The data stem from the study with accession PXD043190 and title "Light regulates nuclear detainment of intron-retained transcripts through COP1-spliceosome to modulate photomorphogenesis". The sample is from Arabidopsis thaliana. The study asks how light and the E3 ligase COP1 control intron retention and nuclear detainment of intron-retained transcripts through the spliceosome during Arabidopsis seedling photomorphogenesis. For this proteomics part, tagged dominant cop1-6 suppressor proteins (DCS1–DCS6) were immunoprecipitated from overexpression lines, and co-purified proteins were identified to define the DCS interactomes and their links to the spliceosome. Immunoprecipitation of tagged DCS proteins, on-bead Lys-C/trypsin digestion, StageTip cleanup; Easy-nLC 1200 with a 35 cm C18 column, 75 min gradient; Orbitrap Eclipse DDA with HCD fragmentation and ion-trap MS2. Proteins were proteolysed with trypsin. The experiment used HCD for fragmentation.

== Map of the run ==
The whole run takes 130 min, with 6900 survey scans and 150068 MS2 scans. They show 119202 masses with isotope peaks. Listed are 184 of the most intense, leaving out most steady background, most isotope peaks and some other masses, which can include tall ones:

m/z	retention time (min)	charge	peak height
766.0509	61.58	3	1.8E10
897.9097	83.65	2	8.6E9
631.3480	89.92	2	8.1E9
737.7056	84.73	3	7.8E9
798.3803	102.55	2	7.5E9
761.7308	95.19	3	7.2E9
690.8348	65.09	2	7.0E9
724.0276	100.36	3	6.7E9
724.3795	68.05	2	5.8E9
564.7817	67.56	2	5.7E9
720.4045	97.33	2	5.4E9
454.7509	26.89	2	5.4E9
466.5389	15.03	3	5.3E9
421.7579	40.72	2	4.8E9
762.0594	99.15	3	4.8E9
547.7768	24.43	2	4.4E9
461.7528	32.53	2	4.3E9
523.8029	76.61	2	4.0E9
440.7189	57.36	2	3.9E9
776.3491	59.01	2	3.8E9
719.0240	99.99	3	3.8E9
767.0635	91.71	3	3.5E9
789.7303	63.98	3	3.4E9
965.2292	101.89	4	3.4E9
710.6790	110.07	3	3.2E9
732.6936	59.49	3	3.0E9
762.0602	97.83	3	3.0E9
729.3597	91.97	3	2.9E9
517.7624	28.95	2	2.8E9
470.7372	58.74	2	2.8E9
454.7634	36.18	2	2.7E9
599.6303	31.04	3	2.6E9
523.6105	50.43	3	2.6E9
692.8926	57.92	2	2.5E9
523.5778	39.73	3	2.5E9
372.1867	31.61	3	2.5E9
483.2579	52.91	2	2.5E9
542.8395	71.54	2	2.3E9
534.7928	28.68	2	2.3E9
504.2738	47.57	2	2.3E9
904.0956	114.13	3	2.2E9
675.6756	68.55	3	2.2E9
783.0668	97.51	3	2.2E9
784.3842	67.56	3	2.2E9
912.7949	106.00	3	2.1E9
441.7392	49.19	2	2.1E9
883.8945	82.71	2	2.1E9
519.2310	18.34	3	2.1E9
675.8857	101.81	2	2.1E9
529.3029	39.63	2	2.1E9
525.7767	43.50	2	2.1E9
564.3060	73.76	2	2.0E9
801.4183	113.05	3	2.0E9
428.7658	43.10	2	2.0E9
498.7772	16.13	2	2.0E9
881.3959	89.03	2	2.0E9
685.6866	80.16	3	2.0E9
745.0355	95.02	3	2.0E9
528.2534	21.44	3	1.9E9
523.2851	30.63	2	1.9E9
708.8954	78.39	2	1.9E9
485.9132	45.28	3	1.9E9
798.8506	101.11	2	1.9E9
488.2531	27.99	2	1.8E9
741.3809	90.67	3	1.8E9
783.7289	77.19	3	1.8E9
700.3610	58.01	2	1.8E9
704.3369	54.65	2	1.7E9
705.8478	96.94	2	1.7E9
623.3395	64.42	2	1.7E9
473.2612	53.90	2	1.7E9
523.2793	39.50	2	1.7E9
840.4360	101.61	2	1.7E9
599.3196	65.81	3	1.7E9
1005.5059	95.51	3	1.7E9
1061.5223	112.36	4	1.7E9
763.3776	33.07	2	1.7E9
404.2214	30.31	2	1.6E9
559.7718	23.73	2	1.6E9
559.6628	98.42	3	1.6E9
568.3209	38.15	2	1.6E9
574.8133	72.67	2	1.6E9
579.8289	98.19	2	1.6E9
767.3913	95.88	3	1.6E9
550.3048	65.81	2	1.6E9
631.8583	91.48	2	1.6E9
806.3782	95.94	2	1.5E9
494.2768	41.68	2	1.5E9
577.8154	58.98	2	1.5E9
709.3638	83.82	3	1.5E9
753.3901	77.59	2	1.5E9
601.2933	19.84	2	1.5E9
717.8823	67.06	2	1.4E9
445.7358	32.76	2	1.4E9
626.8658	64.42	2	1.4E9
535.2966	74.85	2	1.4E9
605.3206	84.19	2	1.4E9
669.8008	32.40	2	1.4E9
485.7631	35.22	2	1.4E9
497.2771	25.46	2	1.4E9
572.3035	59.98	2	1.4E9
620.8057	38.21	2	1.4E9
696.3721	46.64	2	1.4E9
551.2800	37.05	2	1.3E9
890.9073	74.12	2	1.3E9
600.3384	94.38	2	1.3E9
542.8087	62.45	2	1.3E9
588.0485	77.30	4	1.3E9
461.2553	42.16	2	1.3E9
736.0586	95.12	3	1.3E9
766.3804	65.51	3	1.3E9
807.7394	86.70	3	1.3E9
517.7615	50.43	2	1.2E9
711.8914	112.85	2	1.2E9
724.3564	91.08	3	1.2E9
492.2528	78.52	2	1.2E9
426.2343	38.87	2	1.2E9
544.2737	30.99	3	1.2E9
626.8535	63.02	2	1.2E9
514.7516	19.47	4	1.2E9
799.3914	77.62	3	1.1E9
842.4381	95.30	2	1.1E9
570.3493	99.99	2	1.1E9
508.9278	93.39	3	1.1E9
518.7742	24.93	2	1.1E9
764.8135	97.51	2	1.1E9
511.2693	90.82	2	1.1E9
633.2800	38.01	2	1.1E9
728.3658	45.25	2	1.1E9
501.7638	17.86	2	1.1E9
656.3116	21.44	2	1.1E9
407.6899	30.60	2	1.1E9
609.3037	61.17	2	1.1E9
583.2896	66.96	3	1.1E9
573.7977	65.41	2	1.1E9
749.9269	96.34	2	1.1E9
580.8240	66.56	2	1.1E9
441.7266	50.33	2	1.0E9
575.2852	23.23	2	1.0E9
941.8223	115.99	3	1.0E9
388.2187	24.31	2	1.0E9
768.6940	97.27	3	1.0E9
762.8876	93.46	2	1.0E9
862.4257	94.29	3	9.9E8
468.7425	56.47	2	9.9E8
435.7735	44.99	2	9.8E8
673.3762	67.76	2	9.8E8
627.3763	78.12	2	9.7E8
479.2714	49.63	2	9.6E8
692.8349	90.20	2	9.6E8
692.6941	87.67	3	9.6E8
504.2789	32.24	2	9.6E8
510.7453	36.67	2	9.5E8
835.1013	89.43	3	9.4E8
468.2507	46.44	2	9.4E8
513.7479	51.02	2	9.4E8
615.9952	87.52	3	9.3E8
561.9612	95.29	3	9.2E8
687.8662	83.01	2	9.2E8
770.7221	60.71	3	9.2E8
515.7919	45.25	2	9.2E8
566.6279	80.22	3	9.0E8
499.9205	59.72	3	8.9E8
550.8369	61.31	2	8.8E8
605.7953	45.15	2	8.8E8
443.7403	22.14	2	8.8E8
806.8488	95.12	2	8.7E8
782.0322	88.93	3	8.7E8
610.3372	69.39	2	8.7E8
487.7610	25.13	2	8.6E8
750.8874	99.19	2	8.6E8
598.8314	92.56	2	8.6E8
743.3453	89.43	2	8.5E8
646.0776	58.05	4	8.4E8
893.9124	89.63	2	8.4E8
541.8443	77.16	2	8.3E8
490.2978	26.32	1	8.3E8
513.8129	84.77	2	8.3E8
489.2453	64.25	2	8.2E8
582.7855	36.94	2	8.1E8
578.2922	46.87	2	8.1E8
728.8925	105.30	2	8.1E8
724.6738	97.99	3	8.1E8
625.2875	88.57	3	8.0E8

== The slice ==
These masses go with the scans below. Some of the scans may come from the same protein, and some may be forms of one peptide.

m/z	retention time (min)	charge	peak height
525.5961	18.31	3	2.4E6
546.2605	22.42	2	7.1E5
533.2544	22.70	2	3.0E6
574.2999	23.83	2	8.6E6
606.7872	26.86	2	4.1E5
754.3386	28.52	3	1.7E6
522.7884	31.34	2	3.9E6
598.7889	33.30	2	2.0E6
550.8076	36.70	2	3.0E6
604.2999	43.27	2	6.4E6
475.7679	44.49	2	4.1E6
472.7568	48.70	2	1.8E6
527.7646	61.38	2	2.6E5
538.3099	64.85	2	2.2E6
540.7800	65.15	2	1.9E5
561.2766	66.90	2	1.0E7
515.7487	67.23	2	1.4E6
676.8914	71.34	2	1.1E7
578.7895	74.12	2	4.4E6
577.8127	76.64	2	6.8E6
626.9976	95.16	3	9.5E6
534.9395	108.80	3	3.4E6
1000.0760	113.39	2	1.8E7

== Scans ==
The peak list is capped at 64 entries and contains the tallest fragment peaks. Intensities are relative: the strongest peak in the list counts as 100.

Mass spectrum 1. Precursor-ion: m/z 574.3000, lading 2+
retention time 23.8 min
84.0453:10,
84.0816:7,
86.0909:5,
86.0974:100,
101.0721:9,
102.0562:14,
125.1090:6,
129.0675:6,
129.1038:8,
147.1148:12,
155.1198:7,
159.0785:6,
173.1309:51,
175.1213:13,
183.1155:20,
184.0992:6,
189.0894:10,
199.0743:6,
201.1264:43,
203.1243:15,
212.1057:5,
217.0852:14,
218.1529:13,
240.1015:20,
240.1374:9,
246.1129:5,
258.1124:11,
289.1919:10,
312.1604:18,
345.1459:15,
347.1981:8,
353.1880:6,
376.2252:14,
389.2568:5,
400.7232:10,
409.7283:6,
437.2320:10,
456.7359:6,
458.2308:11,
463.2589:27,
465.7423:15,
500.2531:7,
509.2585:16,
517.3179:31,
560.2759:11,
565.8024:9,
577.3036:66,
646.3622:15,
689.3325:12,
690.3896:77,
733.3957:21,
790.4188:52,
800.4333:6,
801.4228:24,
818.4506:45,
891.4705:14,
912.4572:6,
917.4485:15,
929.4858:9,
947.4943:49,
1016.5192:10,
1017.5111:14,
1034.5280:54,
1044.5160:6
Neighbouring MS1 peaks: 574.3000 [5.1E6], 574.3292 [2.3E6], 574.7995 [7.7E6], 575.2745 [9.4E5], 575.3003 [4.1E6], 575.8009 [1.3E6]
Interpretation: LSEQLNSSAAK
Confidence in the match: 99%
Runners-up: none
Interpreted peaks:
147.1148 y1
218.1529 y2
289.1919 y3
376.2252 y4
463.2589 y5
577.3036 y6
690.3896 y7
818.4506 y8
409.7283 y8²⁺
947.4943 y9
1034.5280 y10
201.1264 b2
458.2308 b4
129.1038 y1-H2O
560.2759 y6-NH3
800.4333 y8-H2O
801.4228 y8-NH3
400.7232 y8-H2O²⁺
929.4858 y9-H2O
465.7423 y9-NH3²⁺
1016.5192 y10-H2O
509.2585 y10-NH3²⁺
183.1155 b2-H2O
312.1604 b3-H2O
912.4572 b9-H2O
173.1309 a2
565.8024 precursor-NH3²⁺
159.0785 int. SA
189.0894 int. SE-CO
199.0743 int. SE-H2O
217.0852 int. SE
240.1015 int. EQ-H2O
246.1129 int. SSA
258.1124 int. EQ
345.1459 int. SEQ
84.0453 imm. E-H2O
84.0816 imm. K-NH3
86.0974 imm. L/I
101.0721 imm. Q
102.0562 imm. E
Probable co-eluting peptide: LSGTGSEGATIR, 2+, precursor 574.80. Ions: y1 175.1213, y3 389.2568, y5 517.3179, y6 646.3622, y7 733.3957, y8 790.4188, y9 891.4705

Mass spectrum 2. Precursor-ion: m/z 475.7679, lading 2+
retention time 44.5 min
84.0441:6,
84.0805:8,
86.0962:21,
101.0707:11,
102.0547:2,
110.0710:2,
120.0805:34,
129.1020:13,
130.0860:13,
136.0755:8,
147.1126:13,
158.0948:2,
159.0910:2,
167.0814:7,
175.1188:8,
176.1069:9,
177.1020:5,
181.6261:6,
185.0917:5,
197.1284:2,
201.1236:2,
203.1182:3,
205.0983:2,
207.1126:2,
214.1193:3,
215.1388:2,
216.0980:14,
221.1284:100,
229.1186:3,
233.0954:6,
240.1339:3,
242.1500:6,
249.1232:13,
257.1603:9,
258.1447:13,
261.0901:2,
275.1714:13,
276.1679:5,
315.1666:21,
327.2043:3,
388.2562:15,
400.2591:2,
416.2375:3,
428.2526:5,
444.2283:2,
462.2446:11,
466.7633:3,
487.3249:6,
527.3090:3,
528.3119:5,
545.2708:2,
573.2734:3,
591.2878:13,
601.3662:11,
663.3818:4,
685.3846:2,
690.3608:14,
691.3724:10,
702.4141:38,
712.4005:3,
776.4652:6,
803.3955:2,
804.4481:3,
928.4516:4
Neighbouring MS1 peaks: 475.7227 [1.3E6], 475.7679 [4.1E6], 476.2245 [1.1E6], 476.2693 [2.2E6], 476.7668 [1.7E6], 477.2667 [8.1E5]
Interpretation: TFTNVLQK
Confidence in the match: 99%
Runners-up: none
Interpreted peaks:
147.1126 y1
275.1714 y2
388.2562 y3
487.3249 y4
601.3662 y5
702.4141 y6
249.1232 b2
129.1020 y1-H2O
130.0860 y1-NH3
257.1603 y2-H2O
258.1447 y2-NH3
685.3846 y6-NH3
416.2375 y7-H2O²⁺
545.2708 b5-H2O
221.1284 a2
466.7633 precursor-H2O²⁺
214.1193 int. NV
216.0980 int. TN
242.1500 int. LQ
315.1666 int. TNV
327.2043 int. NVL
428.2526 int. TNVL
84.0441 imm. Q-NH3
84.0805 imm. K-NH3
86.0962 imm. L/I
101.0707 imm. Q
120.0805 imm. F

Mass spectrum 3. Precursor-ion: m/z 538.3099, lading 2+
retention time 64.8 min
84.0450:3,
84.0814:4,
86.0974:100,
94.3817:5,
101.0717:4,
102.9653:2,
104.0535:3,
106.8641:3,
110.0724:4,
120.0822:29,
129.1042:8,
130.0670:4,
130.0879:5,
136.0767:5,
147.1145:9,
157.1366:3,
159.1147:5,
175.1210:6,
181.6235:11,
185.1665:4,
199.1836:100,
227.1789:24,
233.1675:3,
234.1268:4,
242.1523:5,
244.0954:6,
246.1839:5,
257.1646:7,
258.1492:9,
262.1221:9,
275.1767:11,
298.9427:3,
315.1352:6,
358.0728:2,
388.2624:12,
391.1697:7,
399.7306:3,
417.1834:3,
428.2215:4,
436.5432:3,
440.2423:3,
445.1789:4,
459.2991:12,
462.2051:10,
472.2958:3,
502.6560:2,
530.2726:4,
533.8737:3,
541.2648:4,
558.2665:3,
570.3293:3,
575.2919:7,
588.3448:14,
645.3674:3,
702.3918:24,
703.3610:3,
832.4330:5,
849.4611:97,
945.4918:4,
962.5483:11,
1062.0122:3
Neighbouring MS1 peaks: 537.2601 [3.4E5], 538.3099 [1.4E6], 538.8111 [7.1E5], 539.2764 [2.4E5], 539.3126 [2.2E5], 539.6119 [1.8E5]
Interpretation: LIFNEALQK
Confidence in the match: 99%
Runners-up: none
Interpreted peaks:
147.1145 y1
275.1767 y2
388.2624 y3
459.2991 y4
588.3448 y5
702.3918 y6
849.4611 y7
962.5483 y8
227.1789 b2
129.1042 y1-H2O
130.0879 y1-NH3
257.1646 y2-H2O
258.1492 y2-NH3
570.3293 y5-H2O
832.4330 y7-NH3
199.1836 a2
234.1268 int. FN-CO
242.1523 int. LQ
244.0954 int. NE
262.1221 int. FN
315.1352 int. NEA
391.1697 int. FNE
428.2215 int. NEAL
462.2051 int. FNEA
84.0450 imm. E-H2O
84.0814 imm. K-NH3
86.0974 imm. L/I
101.0717 imm. Q
120.0822 imm. F

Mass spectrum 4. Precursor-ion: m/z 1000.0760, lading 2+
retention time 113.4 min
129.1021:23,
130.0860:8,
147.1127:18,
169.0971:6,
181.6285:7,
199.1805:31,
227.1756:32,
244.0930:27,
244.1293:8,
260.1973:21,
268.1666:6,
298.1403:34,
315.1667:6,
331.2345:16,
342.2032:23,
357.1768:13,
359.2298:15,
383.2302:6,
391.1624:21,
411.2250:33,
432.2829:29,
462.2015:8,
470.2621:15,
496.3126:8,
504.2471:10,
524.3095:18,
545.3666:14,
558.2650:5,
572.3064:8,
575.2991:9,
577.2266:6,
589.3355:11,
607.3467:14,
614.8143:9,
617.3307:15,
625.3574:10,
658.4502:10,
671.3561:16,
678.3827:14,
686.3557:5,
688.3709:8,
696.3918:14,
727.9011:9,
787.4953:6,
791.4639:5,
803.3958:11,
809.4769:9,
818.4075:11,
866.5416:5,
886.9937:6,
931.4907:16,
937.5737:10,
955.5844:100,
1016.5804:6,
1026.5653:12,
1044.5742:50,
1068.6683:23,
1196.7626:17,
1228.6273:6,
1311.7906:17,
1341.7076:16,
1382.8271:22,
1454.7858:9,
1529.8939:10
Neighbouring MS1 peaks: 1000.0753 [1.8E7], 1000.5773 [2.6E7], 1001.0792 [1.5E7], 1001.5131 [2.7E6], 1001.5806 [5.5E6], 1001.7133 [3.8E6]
Interpretation: not identified

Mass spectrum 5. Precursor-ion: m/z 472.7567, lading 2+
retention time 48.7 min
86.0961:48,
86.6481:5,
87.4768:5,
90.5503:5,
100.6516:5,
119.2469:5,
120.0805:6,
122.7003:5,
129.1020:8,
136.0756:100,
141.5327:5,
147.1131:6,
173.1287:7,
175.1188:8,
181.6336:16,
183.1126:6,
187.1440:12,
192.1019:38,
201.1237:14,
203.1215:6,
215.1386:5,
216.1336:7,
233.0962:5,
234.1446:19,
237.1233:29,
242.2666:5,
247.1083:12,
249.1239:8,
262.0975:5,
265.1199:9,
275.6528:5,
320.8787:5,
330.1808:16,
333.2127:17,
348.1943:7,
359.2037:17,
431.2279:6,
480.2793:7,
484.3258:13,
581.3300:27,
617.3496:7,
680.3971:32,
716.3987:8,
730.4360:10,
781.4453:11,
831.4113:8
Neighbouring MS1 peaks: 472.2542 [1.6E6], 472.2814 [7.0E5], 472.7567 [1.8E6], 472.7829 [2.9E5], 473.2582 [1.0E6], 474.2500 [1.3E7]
Interpretation: YTVTFVSK
Confidence in the match: 99%
Runners-up: none
Interpreted peaks:
147.1131 y1
234.1446 y2
333.2127 y3
480.2793 y4
581.3300 y5
680.3971 y6
781.4453 y7
265.1199 b2
129.1020 y1-H2O
216.1336 y2-H2O
247.1083 b2-H2O
237.1233 a2
173.1287 int. TV-CO
183.1126 int. TV-H2O
201.1237 int. TV
249.1239 int. TF
330.1808 int. VTF-H2O
348.1943 int. VTF
120.0805 imm. F
136.0756 imm. Y

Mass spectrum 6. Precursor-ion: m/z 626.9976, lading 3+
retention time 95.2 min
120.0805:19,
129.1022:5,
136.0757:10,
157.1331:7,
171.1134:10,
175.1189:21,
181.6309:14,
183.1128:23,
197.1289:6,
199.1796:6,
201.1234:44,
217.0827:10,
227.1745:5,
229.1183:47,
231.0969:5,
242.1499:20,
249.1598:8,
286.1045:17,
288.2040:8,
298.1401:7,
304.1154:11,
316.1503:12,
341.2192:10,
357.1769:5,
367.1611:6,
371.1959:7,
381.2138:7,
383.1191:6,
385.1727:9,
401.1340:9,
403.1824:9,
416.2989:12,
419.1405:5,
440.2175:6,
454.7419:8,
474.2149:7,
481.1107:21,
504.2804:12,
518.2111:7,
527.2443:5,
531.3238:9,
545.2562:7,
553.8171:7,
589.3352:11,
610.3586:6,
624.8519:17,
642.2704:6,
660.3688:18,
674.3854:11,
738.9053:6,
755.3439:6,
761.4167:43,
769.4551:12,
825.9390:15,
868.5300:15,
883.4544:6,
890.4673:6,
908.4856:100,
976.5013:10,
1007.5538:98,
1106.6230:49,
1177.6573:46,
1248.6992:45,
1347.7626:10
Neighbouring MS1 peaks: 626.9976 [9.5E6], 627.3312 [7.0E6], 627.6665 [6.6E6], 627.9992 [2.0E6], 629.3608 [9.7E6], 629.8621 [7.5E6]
Interpretation: LDSSEVAAVVFTEDLKR
Confidence in the match: 99%
Runners-up: none
Interpreted peaks:
175.1189 y1
416.2989 y3
531.3238 y4
660.3688 y5
761.4167 y6
381.2138 y6²⁺
908.4856 y7
454.7419 y7²⁺
1007.5538 y8
504.2804 y8²⁺
1106.6230 y9
553.8171 y9²⁺
1177.6573 y10
589.3352 y10²⁺
1248.6992 y11
624.8519 y11²⁺
1347.7626 y12
674.3854 y12²⁺
738.9053 y13²⁺
825.9390 y15²⁺
883.4544 y16²⁺
229.1183 b2
316.1503 b3
403.1824 b4
890.4673 y7-H2O
298.1401 b3-H2O
385.1727 b4-H2O
201.1234 a2
171.1134 int. VA
217.0827 int. SE
231.0969 int. TE
242.1499 int. VAA
286.1045 int. SSE-H2O
304.1154 int. SSE
341.2192 int. VAAV
371.1959 int. EVAA
419.1405 int. DSSE
120.0805 imm. F

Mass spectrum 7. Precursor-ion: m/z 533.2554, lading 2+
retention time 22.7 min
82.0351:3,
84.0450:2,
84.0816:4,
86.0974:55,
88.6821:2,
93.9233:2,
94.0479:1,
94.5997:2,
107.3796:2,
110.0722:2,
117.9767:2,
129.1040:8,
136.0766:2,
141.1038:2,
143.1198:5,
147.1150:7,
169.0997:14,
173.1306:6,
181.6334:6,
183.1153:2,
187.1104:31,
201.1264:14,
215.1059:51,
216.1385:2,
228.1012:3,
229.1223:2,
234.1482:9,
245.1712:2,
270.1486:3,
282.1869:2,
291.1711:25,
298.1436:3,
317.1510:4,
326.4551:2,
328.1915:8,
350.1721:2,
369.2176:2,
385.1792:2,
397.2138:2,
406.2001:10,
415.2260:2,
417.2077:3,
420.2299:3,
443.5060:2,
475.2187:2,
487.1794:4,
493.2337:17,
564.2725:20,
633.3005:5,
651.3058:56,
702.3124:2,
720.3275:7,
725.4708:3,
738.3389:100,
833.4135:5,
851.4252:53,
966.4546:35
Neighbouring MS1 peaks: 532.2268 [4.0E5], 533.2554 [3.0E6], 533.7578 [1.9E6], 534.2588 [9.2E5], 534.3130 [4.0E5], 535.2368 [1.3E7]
Interpretation: VDLSSASDGSK
Confidence in the match: 99%
Runners-up: none
Interpreted peaks:
147.1150 y1
234.1482 y2
291.1711 y3
406.2001 y4
493.2337 y5
564.2725 y6
651.3058 y7
738.3389 y8
851.4252 y9
966.4546 y10
215.1059 b2
328.1915 b3
415.2260 b4
129.1040 y1-H2O
216.1385 y2-H2O
475.2187 y5-H2O
633.3005 y7-H2O
317.1510 y7-H2O²⁺
720.3275 y8-H2O
833.4135 y9-H2O
417.2077 y9-H2O²⁺
397.2138 b4-H2O
187.1104 a2
173.1306 int. LS-CO
183.1153 int. LS-H2O
201.1264 int. LS
229.1223 int. DL
84.0816 imm. K-NH3
86.0974 imm. L/I

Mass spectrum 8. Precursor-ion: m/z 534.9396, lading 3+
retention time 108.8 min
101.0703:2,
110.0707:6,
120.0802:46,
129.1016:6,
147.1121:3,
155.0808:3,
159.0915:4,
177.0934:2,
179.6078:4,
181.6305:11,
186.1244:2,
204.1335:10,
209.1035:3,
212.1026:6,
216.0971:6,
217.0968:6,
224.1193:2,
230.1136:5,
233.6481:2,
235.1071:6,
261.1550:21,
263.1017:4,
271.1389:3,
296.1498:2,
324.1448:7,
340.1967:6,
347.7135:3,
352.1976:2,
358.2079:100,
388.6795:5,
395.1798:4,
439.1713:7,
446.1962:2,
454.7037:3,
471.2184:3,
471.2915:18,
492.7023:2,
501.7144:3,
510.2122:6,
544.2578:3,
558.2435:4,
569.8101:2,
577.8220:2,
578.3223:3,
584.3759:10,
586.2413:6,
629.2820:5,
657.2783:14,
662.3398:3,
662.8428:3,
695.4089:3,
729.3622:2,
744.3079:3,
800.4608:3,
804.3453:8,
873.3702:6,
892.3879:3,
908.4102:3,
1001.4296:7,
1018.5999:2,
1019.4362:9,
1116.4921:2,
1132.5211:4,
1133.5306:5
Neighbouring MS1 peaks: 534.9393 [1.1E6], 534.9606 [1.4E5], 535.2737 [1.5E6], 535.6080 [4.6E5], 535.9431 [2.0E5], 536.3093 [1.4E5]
Interpretation: FDWHAFSQLLPGGK
Confidence in the match: 99%
Runners-up: none
Interpreted peaks:
147.1121 y1
204.1335 y2
261.1550 y3
358.2079 y4
179.6078 y4²⁺
471.2915 y5
584.3759 y6
577.8220 y11²⁺
263.1017 b2
586.2413 b4
657.2783 b5
804.3453 b6
446.1962 b7²⁺
1019.4362 b8
1132.5211 b9
129.1016 y1-H2O
186.1244 y2-H2O
340.1967 y4-H2O
695.4089 y7-NH3
662.3398 y12-NH3²⁺
873.3702 b7-H2O
1001.4296 b8-H2O
501.7144 b8-NH3²⁺
558.2435 b9-NH3²⁺
235.1071 a2
629.2820 a5
155.0808 int. PG
209.1035 int. HA
212.1026 int. PGG
216.0971 int. SQ
296.1498 int. WH-CO
324.1448 int. WH
395.1798 int. WHA
439.1713 int. DWH
510.2122 int. DWHA
101.0703 imm. Q
110.0707 imm. H
120.0802 imm. F
159.0915 imm. W
578.3223 y11²⁺ 13C
662.8428 y12-NH3²⁺ 13C
1133.5306 b9 13C

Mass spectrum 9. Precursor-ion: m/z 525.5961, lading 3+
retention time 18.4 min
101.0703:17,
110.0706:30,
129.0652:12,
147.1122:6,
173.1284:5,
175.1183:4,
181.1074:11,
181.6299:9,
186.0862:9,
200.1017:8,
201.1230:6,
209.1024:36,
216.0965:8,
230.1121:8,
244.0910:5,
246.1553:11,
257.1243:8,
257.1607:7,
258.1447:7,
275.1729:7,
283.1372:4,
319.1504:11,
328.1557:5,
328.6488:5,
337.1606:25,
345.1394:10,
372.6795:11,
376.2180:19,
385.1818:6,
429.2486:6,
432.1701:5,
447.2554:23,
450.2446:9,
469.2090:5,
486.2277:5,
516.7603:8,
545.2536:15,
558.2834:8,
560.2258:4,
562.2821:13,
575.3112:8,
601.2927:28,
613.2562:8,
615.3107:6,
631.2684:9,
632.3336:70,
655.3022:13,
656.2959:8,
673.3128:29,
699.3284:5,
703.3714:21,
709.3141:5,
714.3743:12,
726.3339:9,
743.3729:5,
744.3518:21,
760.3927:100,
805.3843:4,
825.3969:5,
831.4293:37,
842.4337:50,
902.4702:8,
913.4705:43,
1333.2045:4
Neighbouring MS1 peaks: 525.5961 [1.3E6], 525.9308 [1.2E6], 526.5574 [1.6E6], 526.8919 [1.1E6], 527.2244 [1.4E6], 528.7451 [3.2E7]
Interpretation: ISQTDQAAGAGQATQK
Confidence in the match: 99%
Runners-up: none
Interpreted peaks:
147.1122 y1
275.1729 y2
376.2180 y3
447.2554 y4
575.3112 y5
632.3336 y6
703.3714 y7
760.3927 y8
831.4293 y9
902.4702 y10
201.1230 b2
545.2536 b5
673.3128 b6
744.3518 b7
257.1607 y2-H2O
258.1447 y2-NH3
429.2486 y4-H2O
558.2834 y5-NH3
615.3107 y6-NH3
743.3729 y8-NH3
655.3022 b6-H2O
726.3339 b7-H2O
173.1284 a2
129.0652 int. AG
186.0862 int. GQ
200.1017 int. QA
216.0965 int. SQ
230.1121 int. QT
244.0910 int. DQ
257.1243 int. AGQ
345.1394 int. QTD
432.1701 int. SQTD
101.0703 imm. Q
Probable co-eluting peptide: HAQLPEEAR, 2+, precursor 525.77. Ions: y1 175.1183, b2 209.1024, y2 246.1553, b3 337.1606, b4 450.2446, y5 601.2927, y6 714.3743, b7 805.3843, y7 842.4337, y8 913.4705

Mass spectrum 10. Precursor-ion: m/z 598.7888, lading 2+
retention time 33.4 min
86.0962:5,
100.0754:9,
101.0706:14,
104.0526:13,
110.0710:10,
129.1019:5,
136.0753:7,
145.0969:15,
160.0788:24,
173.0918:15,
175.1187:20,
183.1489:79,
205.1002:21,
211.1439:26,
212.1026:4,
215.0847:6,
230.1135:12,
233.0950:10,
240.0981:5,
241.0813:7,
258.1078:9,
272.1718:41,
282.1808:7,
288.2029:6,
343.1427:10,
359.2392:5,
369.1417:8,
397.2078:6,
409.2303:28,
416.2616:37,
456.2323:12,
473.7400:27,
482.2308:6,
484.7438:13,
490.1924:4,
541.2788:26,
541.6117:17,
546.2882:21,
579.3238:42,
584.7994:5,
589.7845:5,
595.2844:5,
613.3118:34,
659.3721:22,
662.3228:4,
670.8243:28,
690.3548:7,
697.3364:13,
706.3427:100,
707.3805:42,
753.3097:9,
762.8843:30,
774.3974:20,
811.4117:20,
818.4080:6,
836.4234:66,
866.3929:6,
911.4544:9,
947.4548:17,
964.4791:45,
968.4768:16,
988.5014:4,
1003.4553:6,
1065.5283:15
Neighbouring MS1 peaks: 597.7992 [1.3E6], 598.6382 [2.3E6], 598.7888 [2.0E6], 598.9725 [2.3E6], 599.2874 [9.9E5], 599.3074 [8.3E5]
Interpretation: MTQEQYGALR
Confidence in the match: 99%
Runners-up: none
Interpreted peaks:
175.1187 y1
288.2029 y2
359.2392 y3
416.2616 y4
579.3238 y5
707.3805 y6
836.4234 y7
964.4791 y8
1065.5283 y9
233.0950 b2
490.1924 b4
690.3548 y6-NH3
818.4080 y7-H2O
947.4548 y8-NH3
473.7400 y8-H2O²⁺
215.0847 b2-H2O
343.1427 b3-H2O
205.1002 a2
589.7845 precursor-H2O²⁺
86.0962 imm. L/I
101.0706 imm. Q
104.0526 imm. M
136.0753 imm. Y

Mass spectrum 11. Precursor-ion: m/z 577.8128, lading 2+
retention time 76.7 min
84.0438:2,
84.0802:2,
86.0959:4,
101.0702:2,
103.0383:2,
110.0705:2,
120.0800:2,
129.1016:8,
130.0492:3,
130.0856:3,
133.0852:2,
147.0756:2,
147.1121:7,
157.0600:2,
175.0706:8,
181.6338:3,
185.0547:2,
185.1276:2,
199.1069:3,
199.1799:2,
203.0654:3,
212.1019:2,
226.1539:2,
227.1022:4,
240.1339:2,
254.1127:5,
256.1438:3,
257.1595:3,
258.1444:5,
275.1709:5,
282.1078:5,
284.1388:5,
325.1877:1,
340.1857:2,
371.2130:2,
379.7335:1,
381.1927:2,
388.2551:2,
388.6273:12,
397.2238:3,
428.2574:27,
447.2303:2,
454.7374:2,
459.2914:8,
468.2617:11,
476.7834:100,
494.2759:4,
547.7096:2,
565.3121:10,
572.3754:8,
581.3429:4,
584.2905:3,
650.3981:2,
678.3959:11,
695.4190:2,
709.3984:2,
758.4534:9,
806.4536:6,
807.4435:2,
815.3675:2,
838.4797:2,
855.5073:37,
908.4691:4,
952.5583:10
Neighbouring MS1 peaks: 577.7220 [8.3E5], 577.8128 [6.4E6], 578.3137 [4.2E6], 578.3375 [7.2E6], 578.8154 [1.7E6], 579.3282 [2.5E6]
Interpretation: DSPPWIAIQK
Confidence in the match: 99%
Runners-up: none
Interpreted peaks:
147.1121 y1
275.1709 y2
388.2551 y3
459.2914 y4
572.3754 y5
758.4534 y6
379.7335 y6²⁺
855.5073 y7
428.2574 y7²⁺
952.5583 y8
476.7834 y8²⁺
203.0654 b2
129.1016 y1-H2O
130.0856 y1-NH3
257.1595 y2-H2O
258.1444 y2-NH3
838.4797 y7-NH3
185.0547 b2-H2O
282.1078 b3-H2O
175.0706 a2
185.1276 int. IA
256.1438 int. PW-CO
284.1388 int. PW
381.1927 int. PPW
397.2238 int. PWI
468.2617 int. PWIA
494.2759 int. PPWI
565.3121 int. PPWIA
581.3429 int. PWIAI
678.3959 int. PPWIAI
709.3984 int. PWIAIQ
84.0438 imm. Q-NH3
84.0802 imm. K-NH3
86.0959 imm. L/I
101.0702 imm. Q

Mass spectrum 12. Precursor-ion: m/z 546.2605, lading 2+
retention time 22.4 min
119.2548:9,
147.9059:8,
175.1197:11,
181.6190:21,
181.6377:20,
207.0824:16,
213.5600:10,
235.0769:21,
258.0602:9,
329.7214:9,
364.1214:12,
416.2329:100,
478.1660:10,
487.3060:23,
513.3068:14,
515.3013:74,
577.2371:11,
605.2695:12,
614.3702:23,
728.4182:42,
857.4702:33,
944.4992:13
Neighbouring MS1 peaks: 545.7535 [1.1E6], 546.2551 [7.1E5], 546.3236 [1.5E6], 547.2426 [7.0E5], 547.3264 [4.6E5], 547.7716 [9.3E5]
Interpretation: M(+15.99)SENVVPSGR
Confidence in the match: 99%
Runners-up: none
Interpreted peaks:
175.1197 y1
416.2329 y4
515.3013 y5
614.3702 y6
728.4182 y7
857.4702 y8
944.4992 y9
235.0769 b2
364.1214 b3
478.1660 b4
577.2371 b5
207.0824 a2

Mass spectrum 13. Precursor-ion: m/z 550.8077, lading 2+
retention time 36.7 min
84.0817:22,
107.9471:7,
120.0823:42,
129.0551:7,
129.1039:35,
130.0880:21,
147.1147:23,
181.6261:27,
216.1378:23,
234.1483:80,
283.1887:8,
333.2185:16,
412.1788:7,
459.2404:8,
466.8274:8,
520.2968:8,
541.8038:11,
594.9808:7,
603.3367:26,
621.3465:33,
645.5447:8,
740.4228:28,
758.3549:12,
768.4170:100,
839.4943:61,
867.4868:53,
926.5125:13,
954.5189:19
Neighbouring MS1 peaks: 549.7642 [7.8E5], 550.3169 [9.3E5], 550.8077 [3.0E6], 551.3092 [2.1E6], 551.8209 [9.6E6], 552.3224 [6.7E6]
Against scan 5, the neutral mass is about 156.10 Da heavier. Recurring here: that scan's y1, y2 and y3.
Interpretation: RYTVTFVSK
Confidence in the match: 99%
Runners-up: none
Interpreted peaks:
147.1147 y1
234.1483 y2
333.2185 y3
520.2968 b4
621.3465 b5
768.4170 b6
867.4868 b7
954.5189 b8
129.1039 y1-H2O
130.0880 y1-NH3
216.1378 y2-H2O
926.5125 y8-H2O
603.3367 b5-H2O
740.4228 a6
839.4943 a7
84.0817 imm. K-NH3
120.0823 imm. F

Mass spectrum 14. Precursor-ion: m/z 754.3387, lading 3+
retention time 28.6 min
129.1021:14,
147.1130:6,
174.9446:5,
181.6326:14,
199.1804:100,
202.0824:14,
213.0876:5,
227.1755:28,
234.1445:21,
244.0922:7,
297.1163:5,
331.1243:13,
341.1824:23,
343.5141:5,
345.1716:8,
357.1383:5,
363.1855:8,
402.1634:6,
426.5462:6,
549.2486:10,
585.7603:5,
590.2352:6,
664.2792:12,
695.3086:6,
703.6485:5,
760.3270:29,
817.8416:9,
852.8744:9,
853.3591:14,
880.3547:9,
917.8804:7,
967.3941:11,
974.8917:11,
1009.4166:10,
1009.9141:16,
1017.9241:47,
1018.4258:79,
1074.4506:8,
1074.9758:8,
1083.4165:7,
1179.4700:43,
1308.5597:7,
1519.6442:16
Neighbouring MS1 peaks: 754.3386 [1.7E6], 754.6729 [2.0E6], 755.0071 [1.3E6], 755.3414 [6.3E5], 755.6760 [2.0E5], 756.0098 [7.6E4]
Interpretation: LISNEANPDKPDSTDDADESK
Confidence in the match: 99%
Runners-up: none
Interpreted peaks:
147.1130 y1
234.1445 y2
363.1855 y3
549.2486 y5
664.2792 y6
880.3547 y8
967.3941 y9
1179.4700 y11
590.2352 y11²⁺
1519.6442 y14
760.3270 y14²⁺
852.8744 y16²⁺
1017.9241 y19²⁺
1074.4506 y20²⁺
227.1755 b2
129.1021 y1-H2O
345.1716 y3-H2O
1009.4166 y19-NH3²⁺
199.1804 a2
202.0824 int. SN
213.0876 int. PD
244.0922 int. NE
331.1243 int. SNE
341.1824 int. PDK
402.1634 int. SNEA
1009.9141 y19-NH3²⁺ 13C
1018.4258 y19²⁺ 13C

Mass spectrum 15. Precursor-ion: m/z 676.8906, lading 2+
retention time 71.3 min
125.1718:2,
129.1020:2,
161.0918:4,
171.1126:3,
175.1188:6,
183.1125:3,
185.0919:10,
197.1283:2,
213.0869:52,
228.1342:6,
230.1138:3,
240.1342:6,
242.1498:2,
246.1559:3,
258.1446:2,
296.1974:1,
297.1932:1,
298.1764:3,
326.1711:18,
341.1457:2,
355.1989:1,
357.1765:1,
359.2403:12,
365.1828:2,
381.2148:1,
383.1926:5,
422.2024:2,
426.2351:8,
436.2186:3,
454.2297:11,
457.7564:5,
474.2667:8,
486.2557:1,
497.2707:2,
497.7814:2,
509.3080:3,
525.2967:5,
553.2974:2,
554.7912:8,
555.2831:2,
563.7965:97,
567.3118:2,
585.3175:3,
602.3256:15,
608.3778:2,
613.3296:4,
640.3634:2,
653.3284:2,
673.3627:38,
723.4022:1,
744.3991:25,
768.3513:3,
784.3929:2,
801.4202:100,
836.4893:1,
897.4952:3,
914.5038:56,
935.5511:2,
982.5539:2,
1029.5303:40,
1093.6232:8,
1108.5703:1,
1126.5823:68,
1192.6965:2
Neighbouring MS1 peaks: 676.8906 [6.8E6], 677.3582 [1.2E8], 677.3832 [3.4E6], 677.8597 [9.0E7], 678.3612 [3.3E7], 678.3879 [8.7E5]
Interpretation: GTVLDVKPSPVVAA
Confidence in the match: 90%
Runners-up: none
Interpreted peaks:
161.0918 y2
640.3634 y7
982.5539 y10
258.1446 b3
486.2557 b5
585.3175 b6
897.4952 b9
497.7814 b10²⁺
1093.6232 b11
1192.6965 b12
242.1498 y3-H2O
525.2967 y6-H2O
240.1342 b3-H2O
567.3118 b6-H2O

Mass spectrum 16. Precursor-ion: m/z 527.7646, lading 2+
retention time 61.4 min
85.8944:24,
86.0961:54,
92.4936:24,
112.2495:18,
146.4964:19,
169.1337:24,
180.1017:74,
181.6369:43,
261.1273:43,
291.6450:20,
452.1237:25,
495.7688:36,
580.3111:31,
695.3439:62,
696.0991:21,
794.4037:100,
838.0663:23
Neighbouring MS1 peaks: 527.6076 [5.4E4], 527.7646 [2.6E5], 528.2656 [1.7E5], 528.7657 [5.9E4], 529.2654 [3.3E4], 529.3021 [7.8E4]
Interpretation: LM(+15.99)VDEYLR
Confidence in the match: 80%
Runners-up: something unlisted, 20%
Interpreted peaks:
580.3111 y4
695.3439 y5
794.4037 y6
261.1273 b2
495.7688 precursor-CH4SO²⁺
86.0961 imm. L/I

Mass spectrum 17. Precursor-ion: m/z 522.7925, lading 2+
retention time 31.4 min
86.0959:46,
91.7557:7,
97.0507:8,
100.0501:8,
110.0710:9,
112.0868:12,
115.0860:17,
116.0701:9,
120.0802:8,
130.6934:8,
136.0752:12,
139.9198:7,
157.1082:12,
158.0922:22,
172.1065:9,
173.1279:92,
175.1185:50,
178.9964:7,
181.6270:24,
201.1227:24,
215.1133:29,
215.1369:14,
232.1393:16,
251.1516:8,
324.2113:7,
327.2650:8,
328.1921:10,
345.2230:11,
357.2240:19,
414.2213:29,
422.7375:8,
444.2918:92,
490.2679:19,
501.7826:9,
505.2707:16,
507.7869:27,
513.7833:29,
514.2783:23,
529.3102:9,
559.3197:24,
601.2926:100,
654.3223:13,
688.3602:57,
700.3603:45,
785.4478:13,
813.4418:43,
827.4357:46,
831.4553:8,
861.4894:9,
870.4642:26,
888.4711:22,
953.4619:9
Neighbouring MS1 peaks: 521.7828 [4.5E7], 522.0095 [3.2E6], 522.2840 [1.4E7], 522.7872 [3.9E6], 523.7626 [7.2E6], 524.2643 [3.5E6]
Interpretation: SLREDVIGR
Confidence in the match: 99%
Runners-up: none
Interpreted peaks:
175.1185 y1
232.1393 y2
345.2230 y3
444.2918 y4
559.3197 y5
688.3602 y6
422.7375 y7²⁺
201.1227 b2
357.2240 b3
601.2926 b5
700.3603 b6
813.4418 b7
870.4642 b8
157.1082 y1-H2O
158.0922 y1-NH3
215.1133 y2-NH3
827.4357 y7-NH3
414.2213 y7-NH3²⁺
173.1279 a2
785.4478 a7
513.7833 precursor-H2O²⁺
514.2783 precursor-NH3²⁺
86.0959 imm. L/I
112.0868 imm. R-NH3

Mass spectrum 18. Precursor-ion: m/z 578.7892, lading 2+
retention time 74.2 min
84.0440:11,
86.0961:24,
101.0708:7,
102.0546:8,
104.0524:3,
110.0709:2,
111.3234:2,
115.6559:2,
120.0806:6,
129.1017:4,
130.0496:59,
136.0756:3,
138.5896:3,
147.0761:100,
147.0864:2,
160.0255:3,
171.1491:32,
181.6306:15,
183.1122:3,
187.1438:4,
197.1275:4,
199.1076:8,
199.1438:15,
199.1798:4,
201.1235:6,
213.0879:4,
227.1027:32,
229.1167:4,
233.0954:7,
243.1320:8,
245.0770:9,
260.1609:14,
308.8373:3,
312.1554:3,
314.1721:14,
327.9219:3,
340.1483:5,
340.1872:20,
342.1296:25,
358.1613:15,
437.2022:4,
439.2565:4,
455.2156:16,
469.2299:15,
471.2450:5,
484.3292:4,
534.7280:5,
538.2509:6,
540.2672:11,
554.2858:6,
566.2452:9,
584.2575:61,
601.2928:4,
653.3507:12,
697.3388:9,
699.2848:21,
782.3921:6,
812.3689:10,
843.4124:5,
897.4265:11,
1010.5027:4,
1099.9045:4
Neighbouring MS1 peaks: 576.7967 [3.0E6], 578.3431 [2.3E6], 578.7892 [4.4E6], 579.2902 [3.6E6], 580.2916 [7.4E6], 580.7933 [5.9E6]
Interpretation: VVDPELEDLQ
Confidence in the match: 99%
Runners-up: none
Interpreted peaks:
147.0761 y1
260.1609 y2
843.4124 y7
199.1438 b2
314.1721 b3
540.2672 b5
653.3507 b6
782.3921 b7
897.4265 b8
1010.5027 b9
130.0496 y1-NH3
243.1320 y2-NH3
358.1613 y3-NH3
171.1491 a2
199.1076 int. PE-CO
201.1235 int. DL-CO
213.0879 int. DP
227.1027 int. PE
229.1167 int. DL
245.0770 int. ED
312.1554 int. VDP
340.1872 int. PEL
342.1296 int. DPE
455.2156 int. DPEL
469.2299 int. PELE
471.2450 int. LEDL
584.2575 int. PELED
697.3388 int. PELEDL
84.0440 imm. E-H2O
86.0961 imm. L/I
101.0708 imm. Q
102.0546 imm. E

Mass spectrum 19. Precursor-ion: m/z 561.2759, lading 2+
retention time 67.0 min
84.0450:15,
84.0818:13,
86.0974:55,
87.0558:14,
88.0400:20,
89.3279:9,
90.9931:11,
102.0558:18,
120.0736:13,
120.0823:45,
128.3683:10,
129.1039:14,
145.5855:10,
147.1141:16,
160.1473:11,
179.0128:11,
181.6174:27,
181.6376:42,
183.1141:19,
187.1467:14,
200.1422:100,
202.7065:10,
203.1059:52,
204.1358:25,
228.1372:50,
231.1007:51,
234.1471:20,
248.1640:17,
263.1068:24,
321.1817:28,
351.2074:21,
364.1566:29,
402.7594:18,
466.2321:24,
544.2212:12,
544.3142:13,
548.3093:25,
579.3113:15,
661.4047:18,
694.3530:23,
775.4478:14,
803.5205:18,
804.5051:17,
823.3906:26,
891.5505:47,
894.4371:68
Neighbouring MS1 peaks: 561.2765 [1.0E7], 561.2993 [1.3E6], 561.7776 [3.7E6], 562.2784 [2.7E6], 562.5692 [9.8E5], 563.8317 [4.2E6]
Interpretation: NLAEDIDFGK
Confidence in the match: 99%
Runners-up: none
Interpreted peaks:
147.1141 y1
204.1358 y2
351.2074 y3
466.2321 y4
579.3113 y5
694.3530 y6
823.3906 y7
894.4371 y8
228.1372 b2
129.1039 y1-H2O
87.0558 a1
200.1422 a2
263.1068 int. DF
84.0450 imm. E-H2O
84.0818 imm. K-NH3
86.0974 imm. L/I
88.0400 imm. D
102.0558 imm. E
120.0823 imm. F

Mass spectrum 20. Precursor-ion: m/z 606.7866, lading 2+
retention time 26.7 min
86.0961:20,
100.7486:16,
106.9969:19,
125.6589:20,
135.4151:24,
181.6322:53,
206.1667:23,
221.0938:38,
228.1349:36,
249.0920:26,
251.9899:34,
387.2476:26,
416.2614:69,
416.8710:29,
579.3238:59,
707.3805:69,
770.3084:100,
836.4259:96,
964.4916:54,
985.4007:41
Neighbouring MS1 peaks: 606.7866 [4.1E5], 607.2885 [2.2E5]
Relative to scan 10, the neutral mass is about 16.00 Da heavier. The peaks in common include scan 10's y4, y5, y6, y7 and y8. Moved by the same mass: that scan's b2 to 249.0920.
Interpretation: M(+15.99)TQEQYGALR
Confidence in the match: 99%
Runners-up: none
Interpreted peaks:
416.2614 y4
579.3238 y5
707.3805 y6
836.4259 y7
964.4916 y8
249.0920 b2
221.0938 a2
86.0961 imm. L/I

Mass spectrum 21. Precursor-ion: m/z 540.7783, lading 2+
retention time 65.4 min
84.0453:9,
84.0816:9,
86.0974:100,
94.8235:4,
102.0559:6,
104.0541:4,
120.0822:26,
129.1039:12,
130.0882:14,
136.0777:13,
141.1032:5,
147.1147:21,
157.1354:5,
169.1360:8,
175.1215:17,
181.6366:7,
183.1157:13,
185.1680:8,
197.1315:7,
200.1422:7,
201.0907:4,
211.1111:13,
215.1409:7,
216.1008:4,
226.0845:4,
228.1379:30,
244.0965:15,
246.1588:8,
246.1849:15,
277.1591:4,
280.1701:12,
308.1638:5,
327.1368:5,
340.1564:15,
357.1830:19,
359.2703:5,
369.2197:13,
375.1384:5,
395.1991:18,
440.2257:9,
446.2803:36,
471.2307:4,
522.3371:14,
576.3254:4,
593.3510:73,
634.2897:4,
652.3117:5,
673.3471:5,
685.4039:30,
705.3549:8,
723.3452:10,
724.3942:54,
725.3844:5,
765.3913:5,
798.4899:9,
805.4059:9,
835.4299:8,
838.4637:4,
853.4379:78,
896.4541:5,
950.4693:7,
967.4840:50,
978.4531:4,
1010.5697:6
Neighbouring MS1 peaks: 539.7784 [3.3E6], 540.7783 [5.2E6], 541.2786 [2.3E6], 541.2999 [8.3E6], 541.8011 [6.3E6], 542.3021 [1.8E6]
Interpretation: INEMFSIAR
Confidence in the match: 99%
Runners-up: none
Interpreted peaks:
175.1215 y1
246.1588 y2
446.2803 y4
593.3510 y5
724.3942 y6
853.4379 y7
967.4840 y8
228.1379 b2
357.1830 b3
576.3254 y5-NH3
211.1111 b2-NH3
340.1564 b3-NH3
200.1422 a2
216.1008 int. NE-CO
226.0845 int. NE-H2O
244.0965 int. NE
375.1384 int. NEM
84.0453 imm. E-H2O
86.0974 imm. L/I
102.0559 imm. E
104.0541 imm. M
120.0822 imm. F

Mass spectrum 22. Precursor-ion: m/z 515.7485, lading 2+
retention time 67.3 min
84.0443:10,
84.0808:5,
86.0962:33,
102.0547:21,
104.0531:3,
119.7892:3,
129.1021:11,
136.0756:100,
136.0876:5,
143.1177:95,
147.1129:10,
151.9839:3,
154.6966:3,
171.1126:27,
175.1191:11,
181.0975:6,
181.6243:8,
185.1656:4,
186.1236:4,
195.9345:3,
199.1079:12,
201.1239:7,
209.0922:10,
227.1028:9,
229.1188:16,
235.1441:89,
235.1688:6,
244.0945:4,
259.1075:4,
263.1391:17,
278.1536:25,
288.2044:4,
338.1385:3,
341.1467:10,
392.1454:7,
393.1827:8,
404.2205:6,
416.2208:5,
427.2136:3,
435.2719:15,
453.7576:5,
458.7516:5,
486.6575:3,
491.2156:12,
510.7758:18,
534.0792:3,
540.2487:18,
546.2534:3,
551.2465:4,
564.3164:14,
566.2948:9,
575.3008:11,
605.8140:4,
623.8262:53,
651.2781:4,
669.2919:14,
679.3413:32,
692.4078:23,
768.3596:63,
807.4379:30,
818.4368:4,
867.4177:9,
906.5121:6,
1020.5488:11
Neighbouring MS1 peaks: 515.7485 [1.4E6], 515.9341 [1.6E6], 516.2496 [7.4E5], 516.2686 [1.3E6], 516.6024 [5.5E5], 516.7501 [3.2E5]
Interpretation: YVVEFDMK
Confidence in the match: 99%
Runners-up: none
Interpreted peaks:
147.1129 y1
278.1536 y2
393.1827 y3
540.2487 y4
669.2919 y5
768.3596 y6
263.1391 b2
129.1021 y1-H2O
651.2781 y5-H2O
235.1441 a2
392.1454 int. EFD
491.2156 int. VEFD
84.0443 imm. E-H2O
84.0808 imm. K-NH3
102.0547 imm. E
104.0531 imm. M
136.0756 imm. Y
Probable co-eluting peptide: GLEPENVDKEFLR, 3+, precursor 515.93. Ions: b2 171.1126, y1 175.1191, y2 288.2044, y3 435.2719, y4 564.3164, y5 692.4078, y6 807.4379, y8 1020.5488

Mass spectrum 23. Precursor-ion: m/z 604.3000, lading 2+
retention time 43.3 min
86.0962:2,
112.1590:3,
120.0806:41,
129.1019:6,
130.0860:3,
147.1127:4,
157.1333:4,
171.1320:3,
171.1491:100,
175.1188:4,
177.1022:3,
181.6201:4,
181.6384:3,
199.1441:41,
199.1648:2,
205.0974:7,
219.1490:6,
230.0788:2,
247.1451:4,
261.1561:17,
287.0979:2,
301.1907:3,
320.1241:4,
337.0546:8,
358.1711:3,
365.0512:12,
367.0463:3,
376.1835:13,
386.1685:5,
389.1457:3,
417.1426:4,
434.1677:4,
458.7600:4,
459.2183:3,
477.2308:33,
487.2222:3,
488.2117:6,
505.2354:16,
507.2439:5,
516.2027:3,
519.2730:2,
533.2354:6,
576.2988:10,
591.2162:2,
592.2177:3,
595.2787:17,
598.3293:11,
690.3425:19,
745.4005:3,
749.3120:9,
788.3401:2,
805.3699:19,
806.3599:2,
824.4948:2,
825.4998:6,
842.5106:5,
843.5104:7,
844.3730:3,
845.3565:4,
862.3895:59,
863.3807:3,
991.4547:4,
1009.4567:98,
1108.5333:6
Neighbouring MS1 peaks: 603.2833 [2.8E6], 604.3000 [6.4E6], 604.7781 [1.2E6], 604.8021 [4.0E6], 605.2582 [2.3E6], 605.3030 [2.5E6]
Interpretation: VVFGDNVTDGGK
Confidence in the match: 99%
Runners-up: none
Interpreted peaks:
147.1127 y1
261.1561 y3
376.1835 y4
477.2308 y5
576.2988 y6
690.3425 y7
805.3699 y8
862.3895 y9
1009.4567 y10
505.2354 y10²⁺
1108.5333 y11
199.1441 b2
129.1019 y1-H2O
130.0860 y1-NH3
358.1711 y4-H2O
459.2183 y5-H2O
788.3401 y8-NH3
844.3730 y9-H2O
845.3565 y9-NH3
991.4547 y10-H2O
171.1491 a2
177.1022 int. FG-CO
205.0974 int. FG
219.1490 int. VF-CO
230.0788 int. DN
247.1451 int. VF
287.0979 int. GDN
320.1241 int. FGD
386.1685 int. GDNV
434.1677 int. FGDN
120.0806 imm. F

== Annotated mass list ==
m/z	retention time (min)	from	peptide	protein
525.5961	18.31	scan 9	ISQTDQAAGAGQATQK	RABE1C
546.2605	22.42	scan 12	M(+15.99)SENVVPSGR	PHOT1
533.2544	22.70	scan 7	VDLSSASDGSK	FAD/NAD(P)-binding domain-containing protein (A0A654FCJ9)
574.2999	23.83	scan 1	LSEQLNSSAAK	FTSH12
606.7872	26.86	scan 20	M(+15.99)TQEQYGALR	GATA-type transcription activator N-terminal domain-containing protein (A0A384KZA2)
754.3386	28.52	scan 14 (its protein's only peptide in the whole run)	LISNEANPDKPDSTDDADESK	K+-H+ exchange-like protein (A0A178WHB2) (rests on one peptide)
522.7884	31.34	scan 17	SLREDVIGR	FTSH12
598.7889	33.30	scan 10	MTQEQYGALR	GATA-type transcription activator N-terminal domain-containing protein (A0A384KZA2)
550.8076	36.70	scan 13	RYTVTFVSK	SBT1.8
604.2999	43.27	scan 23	VVFGDNVTDGGK	FTSH12
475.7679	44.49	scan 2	TFTNVLQK	PHOT1
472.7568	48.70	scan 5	YTVTFVSK	SBT1.8
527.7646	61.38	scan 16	LM(+15.99)VDEYLR (uncertain)	FAD/NAD(P)-binding domain-containing protein (A0A654FCJ9), if the peptide is right
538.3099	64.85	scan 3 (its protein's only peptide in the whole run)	LIFNEALQK	PCS1 (rests on one peptide)
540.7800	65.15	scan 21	INEMFSIAR	FTSH12
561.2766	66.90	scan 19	NLAEDIDFGK	FTSH12
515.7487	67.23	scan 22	YVVEFDMK	FTSH12
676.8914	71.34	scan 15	GTVLDVKPSPVVAA	SBT1.8
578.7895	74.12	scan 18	VVDPELEDLQ	PHOT1
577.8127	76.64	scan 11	DSPPWIAIQK	PHOT1
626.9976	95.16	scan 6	LDSSEVAAVVFTEDLKR	FTSH12
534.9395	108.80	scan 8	FDWHAFSQLLPGGK	FTSH12
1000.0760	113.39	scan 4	no label	-

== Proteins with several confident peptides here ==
- Scans 1, 6, 8, 17, 19, 21, 22 and 23: 8 peptides of ATP-dependent zinc metalloprotease FTSH 12, chloroplastic (FTSH12, Q9SAJ3). These scans cover residues 306-324, 329-337, 369-385, 573-581, 684-693, 783-796 and 836-847 of its 1008 residues.
- Scans 2, 11, 12 and 18: 4 peptides of Phototropin-1 (PHOT1, O48963). These scans cover residues 375-384, 641-650, 900-907 and 983-992 of its 996 residues.
- Scans 5, 13 and 15: 3 peptides of Subtilisin-like protease SBT1.8 (SBT1.8, Q9ZUF6). These scans cover residues 469-482 and 712-720 of its 754 residues.